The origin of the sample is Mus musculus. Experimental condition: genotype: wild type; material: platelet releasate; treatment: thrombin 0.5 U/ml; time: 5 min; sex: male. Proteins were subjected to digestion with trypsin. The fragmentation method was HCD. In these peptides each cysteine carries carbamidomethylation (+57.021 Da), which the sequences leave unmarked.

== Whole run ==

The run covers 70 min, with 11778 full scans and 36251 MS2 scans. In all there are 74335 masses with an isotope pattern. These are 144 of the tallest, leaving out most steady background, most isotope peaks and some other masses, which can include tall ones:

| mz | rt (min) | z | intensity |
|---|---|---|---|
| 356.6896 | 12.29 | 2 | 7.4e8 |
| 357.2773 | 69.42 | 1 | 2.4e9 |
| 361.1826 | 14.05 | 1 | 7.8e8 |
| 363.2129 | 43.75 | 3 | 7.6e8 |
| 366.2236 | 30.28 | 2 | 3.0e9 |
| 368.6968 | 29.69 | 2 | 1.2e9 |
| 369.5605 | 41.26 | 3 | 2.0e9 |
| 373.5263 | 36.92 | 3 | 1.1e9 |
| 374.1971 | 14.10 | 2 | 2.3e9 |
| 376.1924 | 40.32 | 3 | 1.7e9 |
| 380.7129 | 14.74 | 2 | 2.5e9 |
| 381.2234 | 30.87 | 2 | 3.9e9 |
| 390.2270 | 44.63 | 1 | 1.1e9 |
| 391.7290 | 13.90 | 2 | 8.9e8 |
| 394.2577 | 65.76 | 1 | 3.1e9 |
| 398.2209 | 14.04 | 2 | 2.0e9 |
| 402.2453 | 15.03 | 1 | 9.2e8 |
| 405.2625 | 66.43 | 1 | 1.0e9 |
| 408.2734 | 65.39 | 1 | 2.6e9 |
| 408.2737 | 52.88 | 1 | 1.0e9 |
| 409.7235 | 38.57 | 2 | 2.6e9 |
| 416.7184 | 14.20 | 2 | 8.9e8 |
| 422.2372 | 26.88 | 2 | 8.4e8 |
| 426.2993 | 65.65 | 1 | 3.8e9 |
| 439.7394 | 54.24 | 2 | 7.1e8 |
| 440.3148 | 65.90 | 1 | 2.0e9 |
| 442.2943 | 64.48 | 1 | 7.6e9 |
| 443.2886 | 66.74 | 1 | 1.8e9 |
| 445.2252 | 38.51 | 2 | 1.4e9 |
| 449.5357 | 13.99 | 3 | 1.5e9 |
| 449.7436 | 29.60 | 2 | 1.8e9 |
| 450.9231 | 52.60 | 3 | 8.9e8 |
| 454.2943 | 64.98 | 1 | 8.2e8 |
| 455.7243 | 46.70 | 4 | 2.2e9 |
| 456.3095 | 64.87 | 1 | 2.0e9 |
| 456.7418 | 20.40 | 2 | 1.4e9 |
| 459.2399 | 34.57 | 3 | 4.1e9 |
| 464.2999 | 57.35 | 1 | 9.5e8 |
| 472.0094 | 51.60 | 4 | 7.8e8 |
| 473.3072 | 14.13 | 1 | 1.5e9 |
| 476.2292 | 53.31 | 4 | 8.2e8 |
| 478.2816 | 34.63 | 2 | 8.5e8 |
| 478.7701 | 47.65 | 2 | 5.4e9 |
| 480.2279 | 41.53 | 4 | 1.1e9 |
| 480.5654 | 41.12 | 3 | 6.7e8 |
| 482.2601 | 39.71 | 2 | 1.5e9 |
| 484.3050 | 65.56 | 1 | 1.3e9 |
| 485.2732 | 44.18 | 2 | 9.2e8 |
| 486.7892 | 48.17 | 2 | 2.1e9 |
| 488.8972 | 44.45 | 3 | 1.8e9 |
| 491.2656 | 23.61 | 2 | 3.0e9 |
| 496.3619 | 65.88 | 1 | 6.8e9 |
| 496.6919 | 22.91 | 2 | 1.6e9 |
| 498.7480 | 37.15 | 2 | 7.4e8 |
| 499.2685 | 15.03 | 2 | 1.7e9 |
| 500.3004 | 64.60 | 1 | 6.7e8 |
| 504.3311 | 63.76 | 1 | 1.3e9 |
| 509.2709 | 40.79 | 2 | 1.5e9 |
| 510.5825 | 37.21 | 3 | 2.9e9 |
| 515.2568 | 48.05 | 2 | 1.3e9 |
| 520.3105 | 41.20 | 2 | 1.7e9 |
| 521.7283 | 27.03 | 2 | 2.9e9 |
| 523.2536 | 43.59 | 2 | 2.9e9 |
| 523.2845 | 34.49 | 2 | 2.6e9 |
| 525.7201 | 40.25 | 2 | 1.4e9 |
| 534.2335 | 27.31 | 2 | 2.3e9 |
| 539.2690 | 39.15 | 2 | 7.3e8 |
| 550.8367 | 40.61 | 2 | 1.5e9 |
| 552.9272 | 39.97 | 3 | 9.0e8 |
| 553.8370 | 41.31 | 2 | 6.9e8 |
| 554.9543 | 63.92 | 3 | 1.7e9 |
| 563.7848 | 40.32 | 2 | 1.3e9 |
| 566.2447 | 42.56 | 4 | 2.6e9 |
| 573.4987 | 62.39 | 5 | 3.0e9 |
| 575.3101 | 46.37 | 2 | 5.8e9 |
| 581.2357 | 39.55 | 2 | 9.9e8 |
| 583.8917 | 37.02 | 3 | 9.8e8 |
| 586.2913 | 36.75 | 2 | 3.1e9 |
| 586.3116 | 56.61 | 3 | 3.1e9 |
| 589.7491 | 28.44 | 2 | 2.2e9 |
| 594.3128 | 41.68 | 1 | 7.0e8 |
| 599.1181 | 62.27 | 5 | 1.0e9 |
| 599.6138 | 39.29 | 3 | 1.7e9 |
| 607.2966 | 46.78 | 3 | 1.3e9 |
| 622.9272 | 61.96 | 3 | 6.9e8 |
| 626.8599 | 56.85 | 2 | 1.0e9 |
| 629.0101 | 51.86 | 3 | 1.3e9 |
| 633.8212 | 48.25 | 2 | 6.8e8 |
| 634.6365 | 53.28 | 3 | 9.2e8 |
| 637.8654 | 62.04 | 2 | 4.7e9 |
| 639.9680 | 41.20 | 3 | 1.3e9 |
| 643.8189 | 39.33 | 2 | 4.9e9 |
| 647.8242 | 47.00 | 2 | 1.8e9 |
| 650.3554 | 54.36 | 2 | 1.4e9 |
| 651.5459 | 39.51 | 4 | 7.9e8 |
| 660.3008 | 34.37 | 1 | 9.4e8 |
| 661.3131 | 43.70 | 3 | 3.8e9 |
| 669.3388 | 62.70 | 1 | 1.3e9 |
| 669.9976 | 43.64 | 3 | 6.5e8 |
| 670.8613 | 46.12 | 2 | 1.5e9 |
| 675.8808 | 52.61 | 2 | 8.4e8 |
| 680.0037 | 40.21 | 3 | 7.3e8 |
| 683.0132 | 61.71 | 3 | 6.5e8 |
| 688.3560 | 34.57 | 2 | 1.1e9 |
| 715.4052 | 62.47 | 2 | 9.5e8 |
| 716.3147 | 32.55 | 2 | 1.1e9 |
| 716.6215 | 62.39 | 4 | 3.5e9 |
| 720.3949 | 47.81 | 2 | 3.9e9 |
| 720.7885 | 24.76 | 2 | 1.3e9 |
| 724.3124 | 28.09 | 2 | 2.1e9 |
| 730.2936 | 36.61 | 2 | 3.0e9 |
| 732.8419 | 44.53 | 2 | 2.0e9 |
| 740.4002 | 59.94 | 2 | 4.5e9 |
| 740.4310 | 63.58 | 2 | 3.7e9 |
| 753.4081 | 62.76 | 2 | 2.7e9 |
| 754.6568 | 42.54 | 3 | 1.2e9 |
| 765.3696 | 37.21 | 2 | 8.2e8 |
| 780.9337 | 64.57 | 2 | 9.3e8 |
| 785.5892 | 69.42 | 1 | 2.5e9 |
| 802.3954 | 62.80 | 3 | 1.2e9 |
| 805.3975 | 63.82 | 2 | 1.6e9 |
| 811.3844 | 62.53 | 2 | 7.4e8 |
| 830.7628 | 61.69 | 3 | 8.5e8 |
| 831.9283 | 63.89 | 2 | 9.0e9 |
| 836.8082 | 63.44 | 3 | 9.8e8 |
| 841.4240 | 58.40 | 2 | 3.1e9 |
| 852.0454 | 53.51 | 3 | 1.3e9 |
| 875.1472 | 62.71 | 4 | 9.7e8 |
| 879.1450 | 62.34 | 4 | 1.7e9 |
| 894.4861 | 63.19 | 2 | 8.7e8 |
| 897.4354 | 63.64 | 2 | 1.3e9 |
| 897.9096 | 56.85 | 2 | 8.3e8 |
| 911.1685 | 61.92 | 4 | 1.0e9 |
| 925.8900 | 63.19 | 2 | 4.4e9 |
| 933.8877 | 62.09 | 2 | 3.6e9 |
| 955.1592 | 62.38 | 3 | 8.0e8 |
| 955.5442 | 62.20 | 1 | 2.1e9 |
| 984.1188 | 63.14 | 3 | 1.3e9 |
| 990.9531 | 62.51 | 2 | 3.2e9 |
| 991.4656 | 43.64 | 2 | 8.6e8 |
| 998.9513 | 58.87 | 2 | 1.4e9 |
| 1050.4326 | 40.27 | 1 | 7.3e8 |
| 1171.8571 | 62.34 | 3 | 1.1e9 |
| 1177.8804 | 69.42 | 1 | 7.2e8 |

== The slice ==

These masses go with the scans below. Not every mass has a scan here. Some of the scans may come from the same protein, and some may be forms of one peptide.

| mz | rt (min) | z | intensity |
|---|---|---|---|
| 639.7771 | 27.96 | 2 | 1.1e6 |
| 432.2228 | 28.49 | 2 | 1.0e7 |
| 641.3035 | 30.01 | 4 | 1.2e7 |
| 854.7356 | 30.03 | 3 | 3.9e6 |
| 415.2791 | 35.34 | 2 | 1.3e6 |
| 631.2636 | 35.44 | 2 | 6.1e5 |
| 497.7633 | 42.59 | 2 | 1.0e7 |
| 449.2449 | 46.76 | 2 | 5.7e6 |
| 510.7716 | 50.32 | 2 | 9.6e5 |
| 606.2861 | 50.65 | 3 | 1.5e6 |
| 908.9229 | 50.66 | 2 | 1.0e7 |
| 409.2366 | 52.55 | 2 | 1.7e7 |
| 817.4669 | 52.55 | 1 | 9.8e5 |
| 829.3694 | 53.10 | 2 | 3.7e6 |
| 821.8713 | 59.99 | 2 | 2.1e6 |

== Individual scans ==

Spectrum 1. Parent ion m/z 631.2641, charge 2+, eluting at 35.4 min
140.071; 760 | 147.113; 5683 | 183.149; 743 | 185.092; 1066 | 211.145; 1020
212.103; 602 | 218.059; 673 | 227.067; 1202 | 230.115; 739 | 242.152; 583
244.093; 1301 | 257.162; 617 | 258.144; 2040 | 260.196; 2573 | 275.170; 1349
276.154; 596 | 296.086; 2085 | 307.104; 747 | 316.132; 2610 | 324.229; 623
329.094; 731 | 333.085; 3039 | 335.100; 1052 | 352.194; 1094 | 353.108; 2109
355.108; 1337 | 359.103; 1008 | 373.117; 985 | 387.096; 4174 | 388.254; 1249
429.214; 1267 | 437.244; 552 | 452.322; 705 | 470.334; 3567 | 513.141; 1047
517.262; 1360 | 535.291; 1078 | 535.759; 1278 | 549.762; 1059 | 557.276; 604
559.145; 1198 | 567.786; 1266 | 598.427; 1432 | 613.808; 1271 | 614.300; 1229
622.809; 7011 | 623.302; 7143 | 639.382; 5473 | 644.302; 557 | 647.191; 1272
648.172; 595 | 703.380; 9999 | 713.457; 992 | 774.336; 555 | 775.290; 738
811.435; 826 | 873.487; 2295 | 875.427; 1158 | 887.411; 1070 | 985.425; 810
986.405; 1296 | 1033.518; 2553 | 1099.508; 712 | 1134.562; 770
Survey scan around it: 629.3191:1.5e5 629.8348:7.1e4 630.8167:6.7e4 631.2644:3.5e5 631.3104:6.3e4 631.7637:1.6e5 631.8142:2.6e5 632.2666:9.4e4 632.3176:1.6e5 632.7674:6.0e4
First choice: (pyro)-QDCGDPAM(ox)IQK
Estimated probability: 99%
Source protein: Multimerin-1 (Mmrn1, B2RPV6)
Annotation: y1 147.11; b2 227.07; y2-H2O 257.16; y2-NH3 258.14; y2 275.17; internal PAM(ox) 316.13; internal DCG 333.09; y6^2 352.19; a3 359.10; b3 387.10; y3 388.25; y8-H2O^2 429.21; y4 535.29; internal PAM(ox)IQ 557.28; b5 559.15; y6-CH4SO 639.38; y6 703.38; y8-CH4SO 811.44; y8 875.43

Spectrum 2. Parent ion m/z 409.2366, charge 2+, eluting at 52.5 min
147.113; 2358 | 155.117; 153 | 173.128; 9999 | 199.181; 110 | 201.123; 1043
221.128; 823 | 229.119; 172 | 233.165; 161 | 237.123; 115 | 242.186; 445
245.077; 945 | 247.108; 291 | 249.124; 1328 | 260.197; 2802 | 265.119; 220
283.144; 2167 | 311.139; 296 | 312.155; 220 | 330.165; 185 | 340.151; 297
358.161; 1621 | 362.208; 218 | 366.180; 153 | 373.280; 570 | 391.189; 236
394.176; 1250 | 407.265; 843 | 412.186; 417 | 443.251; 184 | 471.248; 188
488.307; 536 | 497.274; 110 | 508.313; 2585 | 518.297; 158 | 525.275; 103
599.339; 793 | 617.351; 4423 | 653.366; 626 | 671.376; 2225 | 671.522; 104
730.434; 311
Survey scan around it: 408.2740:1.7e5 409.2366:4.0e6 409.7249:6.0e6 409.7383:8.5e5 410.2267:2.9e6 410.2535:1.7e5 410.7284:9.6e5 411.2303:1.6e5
First choice: SIEDLLK
Estimated probability: 99%
Source protein: Multimerin-1 (Mmrn1, B2RPV6) (or a close relative)
Annotation: y1 147.11; a2 173.13; b2 201.12; internal DL 229.12; y2-H2O 242.19; internal ED 245.08; y2 260.20; b3-H2O 312.16; b3 330.17; internal IED-H2O 340.15; internal IED 358.16; y3 373.28; internal IEDL 471.25; y4 488.31; y5-H2O 599.34; y5 617.35; y6 730.43

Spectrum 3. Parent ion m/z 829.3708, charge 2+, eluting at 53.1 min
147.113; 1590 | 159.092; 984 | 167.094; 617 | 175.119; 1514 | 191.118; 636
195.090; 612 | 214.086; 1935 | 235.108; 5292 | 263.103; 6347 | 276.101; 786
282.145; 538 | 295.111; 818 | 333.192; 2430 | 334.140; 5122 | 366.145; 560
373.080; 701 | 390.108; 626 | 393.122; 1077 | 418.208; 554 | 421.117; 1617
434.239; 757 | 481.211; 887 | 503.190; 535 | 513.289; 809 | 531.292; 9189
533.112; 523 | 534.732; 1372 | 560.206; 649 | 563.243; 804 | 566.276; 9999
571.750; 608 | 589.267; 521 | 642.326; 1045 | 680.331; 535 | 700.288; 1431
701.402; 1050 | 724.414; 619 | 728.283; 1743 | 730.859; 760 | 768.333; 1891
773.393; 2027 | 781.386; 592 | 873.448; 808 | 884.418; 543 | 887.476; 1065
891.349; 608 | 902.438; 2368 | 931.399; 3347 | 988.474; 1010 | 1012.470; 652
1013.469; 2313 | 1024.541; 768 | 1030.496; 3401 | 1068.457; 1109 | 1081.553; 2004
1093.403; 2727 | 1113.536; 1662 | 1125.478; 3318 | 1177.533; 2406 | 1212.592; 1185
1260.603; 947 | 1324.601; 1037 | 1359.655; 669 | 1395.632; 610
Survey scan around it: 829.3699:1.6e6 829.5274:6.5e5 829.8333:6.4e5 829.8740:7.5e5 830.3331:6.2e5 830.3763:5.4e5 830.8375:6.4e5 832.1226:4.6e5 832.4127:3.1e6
First choice: DFAFM(ox)QENQPTWK
Estimated probability: 99%
Source protein: Multimerin-1 (Mmrn1, B2RPV6)
Annotation: y1 147.11; imm W 159.09; a2 235.11; b2 263.10; internal M(ox)Q 276.10; internal FM(ox) 295.11; y2 333.19; b3 334.14; internal AFM(ox) 366.15; y3 434.24; b4 481.21; y4 531.29; y9^2 589.27; y5-NH3 642.33; y6 773.39; y7-H2O 884.42; y7 902.44; y8-NH3 1013.47; y8 1030.50; y9-CH4SO 1113.54; y9 1177.53; y10-CH4SO 1260.60; y10 1324.60; y11 1395.63

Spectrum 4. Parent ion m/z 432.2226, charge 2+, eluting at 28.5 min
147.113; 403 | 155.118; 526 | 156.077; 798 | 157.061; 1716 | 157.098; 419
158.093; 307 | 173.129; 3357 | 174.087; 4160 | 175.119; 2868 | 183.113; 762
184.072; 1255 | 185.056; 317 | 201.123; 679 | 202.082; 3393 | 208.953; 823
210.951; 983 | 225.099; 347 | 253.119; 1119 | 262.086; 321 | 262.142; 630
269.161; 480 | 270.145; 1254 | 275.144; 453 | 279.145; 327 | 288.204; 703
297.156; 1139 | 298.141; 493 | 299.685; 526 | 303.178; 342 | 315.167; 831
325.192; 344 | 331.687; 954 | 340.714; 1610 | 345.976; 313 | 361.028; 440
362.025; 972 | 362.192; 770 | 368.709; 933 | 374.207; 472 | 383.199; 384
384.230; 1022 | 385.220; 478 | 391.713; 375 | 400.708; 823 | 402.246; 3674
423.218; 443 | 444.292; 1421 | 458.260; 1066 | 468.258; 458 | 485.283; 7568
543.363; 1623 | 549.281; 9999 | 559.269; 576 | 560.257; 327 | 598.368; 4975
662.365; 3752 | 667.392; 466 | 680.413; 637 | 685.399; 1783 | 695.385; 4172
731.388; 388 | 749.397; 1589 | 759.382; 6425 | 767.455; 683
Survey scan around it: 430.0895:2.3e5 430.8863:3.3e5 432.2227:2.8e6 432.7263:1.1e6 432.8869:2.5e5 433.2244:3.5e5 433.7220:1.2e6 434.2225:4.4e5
First choice: NSIM(ox)NIR
Estimated probability: 99%
Source protein: Multimerin-1 (Mmrn1, B2RPV6)
Annotation: y1-NH3 158.09; a2 174.09; y1 175.12; b2-H2O 184.07; b2-NH3 185.06; b2 202.08; y4^2 275.14; y2 288.20; b3-H2O 297.16; b3-NH3 298.14; y5-CH4SO^2 299.69; b3 315.17; y5^2 331.69; y3-NH3 385.22; y3 402.25; prec-H2O^2 423.22; y4-CH4SO 485.28; y4 549.28; y5-CH4SO 598.37; y5 662.37; y6-CH4SO 685.40; y6-H2O 731.39; y6 749.40

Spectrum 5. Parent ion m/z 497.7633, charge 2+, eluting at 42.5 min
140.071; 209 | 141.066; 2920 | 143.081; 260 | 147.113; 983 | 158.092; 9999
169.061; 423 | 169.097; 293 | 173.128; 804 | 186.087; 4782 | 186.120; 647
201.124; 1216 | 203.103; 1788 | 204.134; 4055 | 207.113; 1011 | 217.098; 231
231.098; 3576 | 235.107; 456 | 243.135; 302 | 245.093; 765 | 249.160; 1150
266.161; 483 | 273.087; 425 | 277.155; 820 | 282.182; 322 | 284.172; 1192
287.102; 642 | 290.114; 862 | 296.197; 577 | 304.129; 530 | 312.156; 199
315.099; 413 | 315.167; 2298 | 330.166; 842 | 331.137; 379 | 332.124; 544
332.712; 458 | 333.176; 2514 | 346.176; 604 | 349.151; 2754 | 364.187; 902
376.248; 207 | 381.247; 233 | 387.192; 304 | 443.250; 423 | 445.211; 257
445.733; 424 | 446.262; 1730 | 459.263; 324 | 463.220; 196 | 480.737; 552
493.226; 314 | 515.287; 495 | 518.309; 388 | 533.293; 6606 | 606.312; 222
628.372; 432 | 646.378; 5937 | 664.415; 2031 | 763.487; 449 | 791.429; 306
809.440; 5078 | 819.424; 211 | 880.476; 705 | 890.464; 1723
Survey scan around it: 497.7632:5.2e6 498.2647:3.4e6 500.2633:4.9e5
First choice: NAYLSLEGK
Estimated probability: 99%
Source protein: Multimerin-1 (Mmrn1, B2RPV6)
Annotation: y1 147.11; a2 158.09; b2-NH3 169.06; internal LS-CO 173.13; b2 186.09; internal LS 201.12; y2 204.13; internal AY-CO 207.11; internal AY 235.11; internal LE 243.14; internal YL-CO 249.16; internal YL 277.16; internal SLE-H2O 312.16; y3-H2O 315.17; internal SLE 330.17; b3-H2O 331.14; b3-NH3 332.12; y3 333.18; internal YLS-H2O 346.18; b3 349.15; internal YLS 364.19; internal LSLE 443.25; b4-NH3 445.21; y4 446.26; y5-H2O 515.29; y5 533.29; y6-H2O 628.37; y6 646.38; y7-H2O 791.43; y7 809.44; y8 880.48

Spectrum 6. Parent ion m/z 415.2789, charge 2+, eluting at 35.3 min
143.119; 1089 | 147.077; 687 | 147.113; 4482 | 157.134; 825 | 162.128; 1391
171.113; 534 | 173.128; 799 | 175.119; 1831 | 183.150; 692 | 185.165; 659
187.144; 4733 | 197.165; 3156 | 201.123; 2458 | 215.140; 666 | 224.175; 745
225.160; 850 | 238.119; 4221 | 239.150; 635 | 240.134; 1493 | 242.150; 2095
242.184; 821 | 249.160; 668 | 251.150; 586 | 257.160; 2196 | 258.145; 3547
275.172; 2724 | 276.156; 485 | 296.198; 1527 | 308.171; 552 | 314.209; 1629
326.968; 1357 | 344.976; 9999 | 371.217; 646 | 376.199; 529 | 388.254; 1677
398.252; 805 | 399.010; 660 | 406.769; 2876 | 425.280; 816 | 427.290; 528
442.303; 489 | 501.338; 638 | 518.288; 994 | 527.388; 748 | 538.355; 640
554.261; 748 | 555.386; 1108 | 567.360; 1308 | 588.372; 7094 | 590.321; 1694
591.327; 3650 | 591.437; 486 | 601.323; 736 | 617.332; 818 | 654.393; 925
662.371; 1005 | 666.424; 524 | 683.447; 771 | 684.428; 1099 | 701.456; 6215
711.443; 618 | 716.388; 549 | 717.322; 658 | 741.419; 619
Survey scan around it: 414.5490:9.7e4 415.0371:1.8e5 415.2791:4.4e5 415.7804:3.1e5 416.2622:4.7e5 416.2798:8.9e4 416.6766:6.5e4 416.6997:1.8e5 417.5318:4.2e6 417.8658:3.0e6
First choice: KLSLLQK
Estimated probability: 99%
Source protein: Multimerin-1 (Mmrn1, B2RPV6) (or a close relative)
Annotation: y1 147.11; b2-H2O 224.18; b2-NH3 225.16; b2 242.18; y2-H2O 257.16; y2-NH3 258.15; y2 275.17; internal LSL-H2O 296.20; internal LSL 314.21; y3 388.25; prec-NH3^2 406.77; b4-NH3 425.28; internal LSLL 427.29; b4 442.30; y4 501.34; a5 527.39; b5-NH3 538.36; b5 555.39; y5 588.37; b6-NH3 666.42; b6 683.45; y6-NH3 684.43; y6 701.46

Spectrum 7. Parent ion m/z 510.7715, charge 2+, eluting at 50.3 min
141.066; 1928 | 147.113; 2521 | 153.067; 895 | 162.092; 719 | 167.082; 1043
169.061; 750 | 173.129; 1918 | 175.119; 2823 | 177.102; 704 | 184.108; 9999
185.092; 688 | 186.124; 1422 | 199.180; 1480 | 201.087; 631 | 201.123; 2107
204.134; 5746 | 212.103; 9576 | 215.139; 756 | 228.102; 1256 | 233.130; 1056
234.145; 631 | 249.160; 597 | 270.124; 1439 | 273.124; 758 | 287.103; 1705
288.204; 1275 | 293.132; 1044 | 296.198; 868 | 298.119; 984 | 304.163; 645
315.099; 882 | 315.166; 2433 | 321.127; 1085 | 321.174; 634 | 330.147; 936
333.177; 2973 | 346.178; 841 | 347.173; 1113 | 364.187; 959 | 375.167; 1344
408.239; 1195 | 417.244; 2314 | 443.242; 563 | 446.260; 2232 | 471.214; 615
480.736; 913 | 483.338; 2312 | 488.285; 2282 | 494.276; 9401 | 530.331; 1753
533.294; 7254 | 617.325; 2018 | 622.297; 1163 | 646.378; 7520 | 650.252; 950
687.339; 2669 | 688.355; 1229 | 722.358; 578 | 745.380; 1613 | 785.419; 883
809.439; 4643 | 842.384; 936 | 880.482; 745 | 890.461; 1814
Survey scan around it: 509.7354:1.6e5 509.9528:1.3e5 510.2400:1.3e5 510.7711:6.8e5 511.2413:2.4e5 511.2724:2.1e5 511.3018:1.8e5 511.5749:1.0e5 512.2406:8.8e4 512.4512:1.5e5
Compared with scan 5, this peptide measures about 26.02 Da heavier. Recurring here: scan 5's y1, y2, y3, y4, y5, y6, y7 and y8. Moved by the same mass: scan 5's b2 to 212.10, b3 to 375.17.
First choice: (+26)-NAYLSLEGK
Estimated probability: 90%
Source protein: Multimerin-1 (Mmrn1, B2RPV6)
Annotation: b1 141.07; y1 147.11; internal LS-CO 173.13; a2 184.11; y2-H2O 186.12; internal LS 201.12; y2 204.13; b2 212.10; y3-H2O 315.17; y3 333.18; internal YLS-H2O 346.18; a3 347.17; internal YLS 364.19; b3 375.17; y4 446.26; y5 533.29; y6 646.38; y7 809.44; y8 880.48

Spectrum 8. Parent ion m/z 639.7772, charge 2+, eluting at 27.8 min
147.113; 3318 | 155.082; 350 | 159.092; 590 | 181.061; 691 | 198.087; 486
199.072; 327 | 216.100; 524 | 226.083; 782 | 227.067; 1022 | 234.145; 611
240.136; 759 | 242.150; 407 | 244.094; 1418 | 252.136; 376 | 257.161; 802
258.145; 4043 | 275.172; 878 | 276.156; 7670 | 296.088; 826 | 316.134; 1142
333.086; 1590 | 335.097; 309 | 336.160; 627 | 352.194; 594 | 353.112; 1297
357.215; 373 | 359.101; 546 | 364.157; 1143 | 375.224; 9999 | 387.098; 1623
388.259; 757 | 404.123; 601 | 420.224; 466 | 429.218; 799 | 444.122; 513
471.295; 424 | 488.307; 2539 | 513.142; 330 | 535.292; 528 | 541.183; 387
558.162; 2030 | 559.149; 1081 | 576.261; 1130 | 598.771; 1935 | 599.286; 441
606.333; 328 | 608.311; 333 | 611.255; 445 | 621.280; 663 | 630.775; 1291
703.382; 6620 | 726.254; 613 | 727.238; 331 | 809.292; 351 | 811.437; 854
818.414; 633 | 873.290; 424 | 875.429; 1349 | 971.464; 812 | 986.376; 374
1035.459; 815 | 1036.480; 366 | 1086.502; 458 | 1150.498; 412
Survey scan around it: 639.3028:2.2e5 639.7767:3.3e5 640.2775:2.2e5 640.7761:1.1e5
Relative to scan 1, this peptide measures about 17.03 Da heavier. The peaks in common include that scan's y1, y2, y3, y4, y6, y6^2 and y8. Shifted by that mass: that scan's b2 to 244.09, b3 to 404.12.
First choice: QDCGDPAM(ox)IQK
Estimated probability: 99%
Source protein: Multimerin-1 (Mmrn1, B2RPV6)
Annotation: y1 147.11; a2 216.10; b2-H2O 226.08; b2-NH3 227.07; internal IQ 242.15; b2 244.09; y2-H2O 257.16; y2-NH3 258.15; y2 275.17; internal PAM(ox) 316.13; internal DCG 333.09; y6^2 352.19; b3-NH3 387.10; y3 388.26; b3 404.12; y8-H2O^2 429.22; b4-NH3 444.12; y4-CH4SO 471.30; y4 535.29; b5-H2O 558.16; b5-NH3 559.15; y5 606.33; prec-H2O^2 630.78; y6 703.38; b7-H2O 726.25; b7-NH3 727.24; y8-CH4SO 811.44; y7 818.41; b8-H2O 873.29; y8 875.43; y9-CH4SO 971.46; b9-H2O 986.38; y9 1035.46; y10 1150.50

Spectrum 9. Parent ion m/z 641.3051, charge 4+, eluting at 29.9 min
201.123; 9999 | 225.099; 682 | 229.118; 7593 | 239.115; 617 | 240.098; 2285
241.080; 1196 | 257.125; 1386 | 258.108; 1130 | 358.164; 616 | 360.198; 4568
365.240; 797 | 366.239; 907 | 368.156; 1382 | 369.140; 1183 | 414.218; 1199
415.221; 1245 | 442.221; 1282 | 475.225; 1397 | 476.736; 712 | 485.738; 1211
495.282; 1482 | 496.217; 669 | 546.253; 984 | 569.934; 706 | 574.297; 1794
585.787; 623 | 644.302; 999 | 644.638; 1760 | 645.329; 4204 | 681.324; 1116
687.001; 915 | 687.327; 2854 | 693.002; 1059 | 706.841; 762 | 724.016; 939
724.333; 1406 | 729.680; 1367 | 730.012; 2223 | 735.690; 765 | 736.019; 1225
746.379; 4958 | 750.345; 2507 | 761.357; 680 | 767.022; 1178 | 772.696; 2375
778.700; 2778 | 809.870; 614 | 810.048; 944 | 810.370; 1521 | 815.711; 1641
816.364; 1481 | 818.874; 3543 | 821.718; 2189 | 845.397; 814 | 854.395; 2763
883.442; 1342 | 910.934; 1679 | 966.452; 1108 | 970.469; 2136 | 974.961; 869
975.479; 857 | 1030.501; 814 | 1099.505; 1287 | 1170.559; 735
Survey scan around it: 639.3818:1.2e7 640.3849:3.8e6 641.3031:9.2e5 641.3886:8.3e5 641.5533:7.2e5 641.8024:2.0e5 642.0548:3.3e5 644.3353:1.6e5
First choice: VEEQQQLAHSNQAESHTAVDQGR
Estimated probability: 99%
Source protein: Multimerin-1 (Mmrn1, B2RPV6)
Annotation: a2 201.12; internal HS 225.10; b2 229.12; internal HT 239.12; internal EQ-H2O 240.10; internal QQ 257.13; internal EQ 258.11; b3 358.16; y3 360.20; y8^2 442.22; y4 475.23; y9-H2O^2 476.74; y9^2 485.74; y15^3 546.25; y16^3 569.93; y5 574.30; y11^2 585.79; y6 645.33; y19^3 693.00; y13^2 706.84; b6-H2O 724.33; y20^3 735.69; y20^3 isotope 736.02; y7 746.38; y14^2 750.35; y21^3 778.70; y15-H2O^2 809.87; y15-NH3^2 810.37; y15^2 818.87; y22^3 821.72; y16-H2O^2 845.40; y16^2 854.40; y8 883.44; y17^2 910.93; y18-NH3^2 966.45; y9 970.47; y18^2 974.96; y19-NH3^2 1030.50; y10 1099.51; y11 1170.56

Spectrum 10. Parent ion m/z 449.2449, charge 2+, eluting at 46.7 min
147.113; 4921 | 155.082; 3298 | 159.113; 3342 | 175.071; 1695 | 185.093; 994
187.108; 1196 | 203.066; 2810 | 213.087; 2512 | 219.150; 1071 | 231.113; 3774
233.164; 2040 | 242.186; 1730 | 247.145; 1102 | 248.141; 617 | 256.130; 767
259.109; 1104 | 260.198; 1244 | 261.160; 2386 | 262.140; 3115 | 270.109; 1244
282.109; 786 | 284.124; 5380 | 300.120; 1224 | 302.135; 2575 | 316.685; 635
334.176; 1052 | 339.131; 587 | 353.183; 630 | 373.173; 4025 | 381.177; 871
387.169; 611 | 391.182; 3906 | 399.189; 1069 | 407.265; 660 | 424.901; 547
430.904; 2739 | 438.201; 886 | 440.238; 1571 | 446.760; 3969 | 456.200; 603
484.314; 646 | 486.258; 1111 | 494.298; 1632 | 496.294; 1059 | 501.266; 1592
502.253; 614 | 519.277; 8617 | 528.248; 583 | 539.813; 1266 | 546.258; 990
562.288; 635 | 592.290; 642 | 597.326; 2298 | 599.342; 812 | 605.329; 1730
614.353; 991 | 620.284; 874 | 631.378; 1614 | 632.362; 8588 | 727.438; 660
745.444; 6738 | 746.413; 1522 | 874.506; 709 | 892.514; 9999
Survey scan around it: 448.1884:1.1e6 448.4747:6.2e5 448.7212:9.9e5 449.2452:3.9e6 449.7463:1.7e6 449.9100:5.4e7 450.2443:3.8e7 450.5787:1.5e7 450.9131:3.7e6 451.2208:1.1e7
First choice: QFQSFLK
Estimated probability: 90%
Source protein: Multimerin-1 (Mmrn1, B2RPV6)
Annotation: y1 147.11; y2-H2O 242.19; a2 248.14; b2-NH3 259.11; y2 260.20; b3-NH3 387.17; y3 407.27; prec-H2O^2 440.24; y4 494.30; y5-NH3 605.33; b5-H2O 620.28

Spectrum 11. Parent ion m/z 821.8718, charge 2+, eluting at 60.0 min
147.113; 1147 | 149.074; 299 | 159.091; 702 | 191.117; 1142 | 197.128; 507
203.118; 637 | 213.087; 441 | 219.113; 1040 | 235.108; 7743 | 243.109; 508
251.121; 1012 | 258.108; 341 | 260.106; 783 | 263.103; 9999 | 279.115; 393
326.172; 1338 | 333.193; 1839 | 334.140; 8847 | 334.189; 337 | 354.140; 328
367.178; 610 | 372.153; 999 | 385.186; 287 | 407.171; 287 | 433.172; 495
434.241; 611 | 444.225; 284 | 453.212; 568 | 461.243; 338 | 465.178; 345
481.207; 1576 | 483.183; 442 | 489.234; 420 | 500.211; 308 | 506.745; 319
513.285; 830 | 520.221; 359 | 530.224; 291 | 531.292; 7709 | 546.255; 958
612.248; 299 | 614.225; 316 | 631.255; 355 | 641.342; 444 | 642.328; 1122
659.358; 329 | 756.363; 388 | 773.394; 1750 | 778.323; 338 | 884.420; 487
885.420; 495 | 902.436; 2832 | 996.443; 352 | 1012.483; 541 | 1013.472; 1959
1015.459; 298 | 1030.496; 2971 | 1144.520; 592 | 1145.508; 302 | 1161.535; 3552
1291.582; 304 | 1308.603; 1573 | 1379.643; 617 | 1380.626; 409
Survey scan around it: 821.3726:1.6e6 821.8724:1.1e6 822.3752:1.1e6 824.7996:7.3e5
First choice: DFAFMQENQPTWK isolated at M+1
Estimated probability: 99%
Source protein: Multimerin-1 (Mmrn1, B2RPV6)
Annotation: y1 147.11; imm W 159.09; internal FA-CO 191.12; internal FA 219.11; a2 235.11; internal NQ 243.11; internal FM-CO 251.12; internal QE 258.11; internal MQ 260.11; b2 263.10; internal FM 279.12; y2 333.19; b3 334.14; internal QEN-H2O 354.14; internal PTW-H2O 367.18; internal QEN 372.15; internal PTW 385.19; y3 434.24; a4 453.21; b4 481.21; internal QENQ 500.21; y8-H2O^2 506.75; y4-H2O 513.29; y4 531.29; b5 612.25; y5-H2O 641.34; y5-NH3 642.33; y5 659.36; y6-NH3 756.36; y6 773.39; y7-H2O 884.42; y7-H2O isotope 885.42; y7 902.44; y8-H2O 1012.48; y8-NH3 1013.47; y8 1030.50; y9 1161.54; y10-NH3 1291.58; y10 1308.60; y11 1379.64

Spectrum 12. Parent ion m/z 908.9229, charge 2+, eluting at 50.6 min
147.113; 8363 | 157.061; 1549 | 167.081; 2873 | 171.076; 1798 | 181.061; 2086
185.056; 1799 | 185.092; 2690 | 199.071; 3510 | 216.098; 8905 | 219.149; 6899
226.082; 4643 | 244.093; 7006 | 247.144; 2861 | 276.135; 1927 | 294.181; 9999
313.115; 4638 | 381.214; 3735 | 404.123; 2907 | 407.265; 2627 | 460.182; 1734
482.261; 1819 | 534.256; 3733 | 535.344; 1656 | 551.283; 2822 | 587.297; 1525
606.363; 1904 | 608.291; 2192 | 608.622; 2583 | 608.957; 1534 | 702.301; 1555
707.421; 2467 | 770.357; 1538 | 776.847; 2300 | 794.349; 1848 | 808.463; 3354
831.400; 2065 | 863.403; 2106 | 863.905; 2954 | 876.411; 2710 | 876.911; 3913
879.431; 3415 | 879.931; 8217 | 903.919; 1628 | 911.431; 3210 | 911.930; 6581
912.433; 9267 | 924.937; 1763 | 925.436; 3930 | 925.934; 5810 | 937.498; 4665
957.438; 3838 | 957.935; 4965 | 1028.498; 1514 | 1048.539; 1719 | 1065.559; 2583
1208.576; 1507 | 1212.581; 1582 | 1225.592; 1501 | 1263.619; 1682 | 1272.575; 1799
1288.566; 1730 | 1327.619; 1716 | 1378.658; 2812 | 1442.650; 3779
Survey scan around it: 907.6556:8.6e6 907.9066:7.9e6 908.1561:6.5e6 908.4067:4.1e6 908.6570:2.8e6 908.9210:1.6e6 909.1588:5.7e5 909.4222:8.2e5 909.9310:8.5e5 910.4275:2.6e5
First choice: VFQDDM(ox)QETTAQIFK
Estimated probability: 99%
Source protein: Multimerin-1 (Mmrn1, B2RPV6)
Annotation: y1 147.11; a2 219.15; b2 247.14; y2 294.18; y3 407.27; y5 606.36; y13-H2O^2 776.85; y7 808.46; y8 937.50; y9-NH3 1048.54; y9 1065.56; y11-CH4SO 1263.62; y11 1327.62; y12-CH4SO 1378.66; y12 1442.65

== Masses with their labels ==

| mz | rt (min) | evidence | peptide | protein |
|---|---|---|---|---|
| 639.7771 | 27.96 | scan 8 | QDCGDPAM(ox)IQK | Mmrn1 |
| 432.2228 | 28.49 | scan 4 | NSIM(ox)NIR | Mmrn1 |
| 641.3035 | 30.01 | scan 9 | VEEQQQLAHSNQAESHTAVDQGR | Mmrn1 |
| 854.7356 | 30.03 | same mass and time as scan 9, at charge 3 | VEEQQQLAHSNQAESHTAVDQGR | Mmrn1 |
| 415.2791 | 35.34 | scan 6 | KLSLLQK | Mmrn1 (or a close relative) |
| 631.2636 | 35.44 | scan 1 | (pyro)-QDCGDPAM(ox)IQK | Mmrn1 |
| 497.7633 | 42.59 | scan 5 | NAYLSLEGK | Mmrn1 |
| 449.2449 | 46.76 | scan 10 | QFQSFLK | Mmrn1 |
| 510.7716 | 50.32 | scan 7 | (+26)-NAYLSLEGK | Mmrn1 |
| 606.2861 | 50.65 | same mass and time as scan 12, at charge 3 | VFQDDM(ox)QETTAQIFK | Mmrn1 |
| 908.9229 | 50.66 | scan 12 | VFQDDM(ox)QETTAQIFK | Mmrn1 |
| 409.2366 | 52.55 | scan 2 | SIEDLLK | Mmrn1 (or a close relative) |
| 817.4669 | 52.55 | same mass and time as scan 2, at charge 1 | SIEDLLK | Mmrn1 (or a close relative) |
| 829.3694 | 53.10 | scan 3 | DFAFM(ox)QENQPTWK | Mmrn1 |
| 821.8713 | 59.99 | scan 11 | DFAFMQENQPTWK isolated at M+1 | Mmrn1 |

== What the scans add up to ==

- Scans 1, 2, 3, 4, 5, 6, 7, 8, 9, 10, 11 and 12: 9 peptides of Multimerin-1 (Mmrn1, B2RPV6). These scans cover residues 269-291, 297-307, 318-324, 338-346, 354-360, 366-372, 381-395, 426-438 and 445-451 of its 1210 residues. 2 of the peptides could also come from a close relative.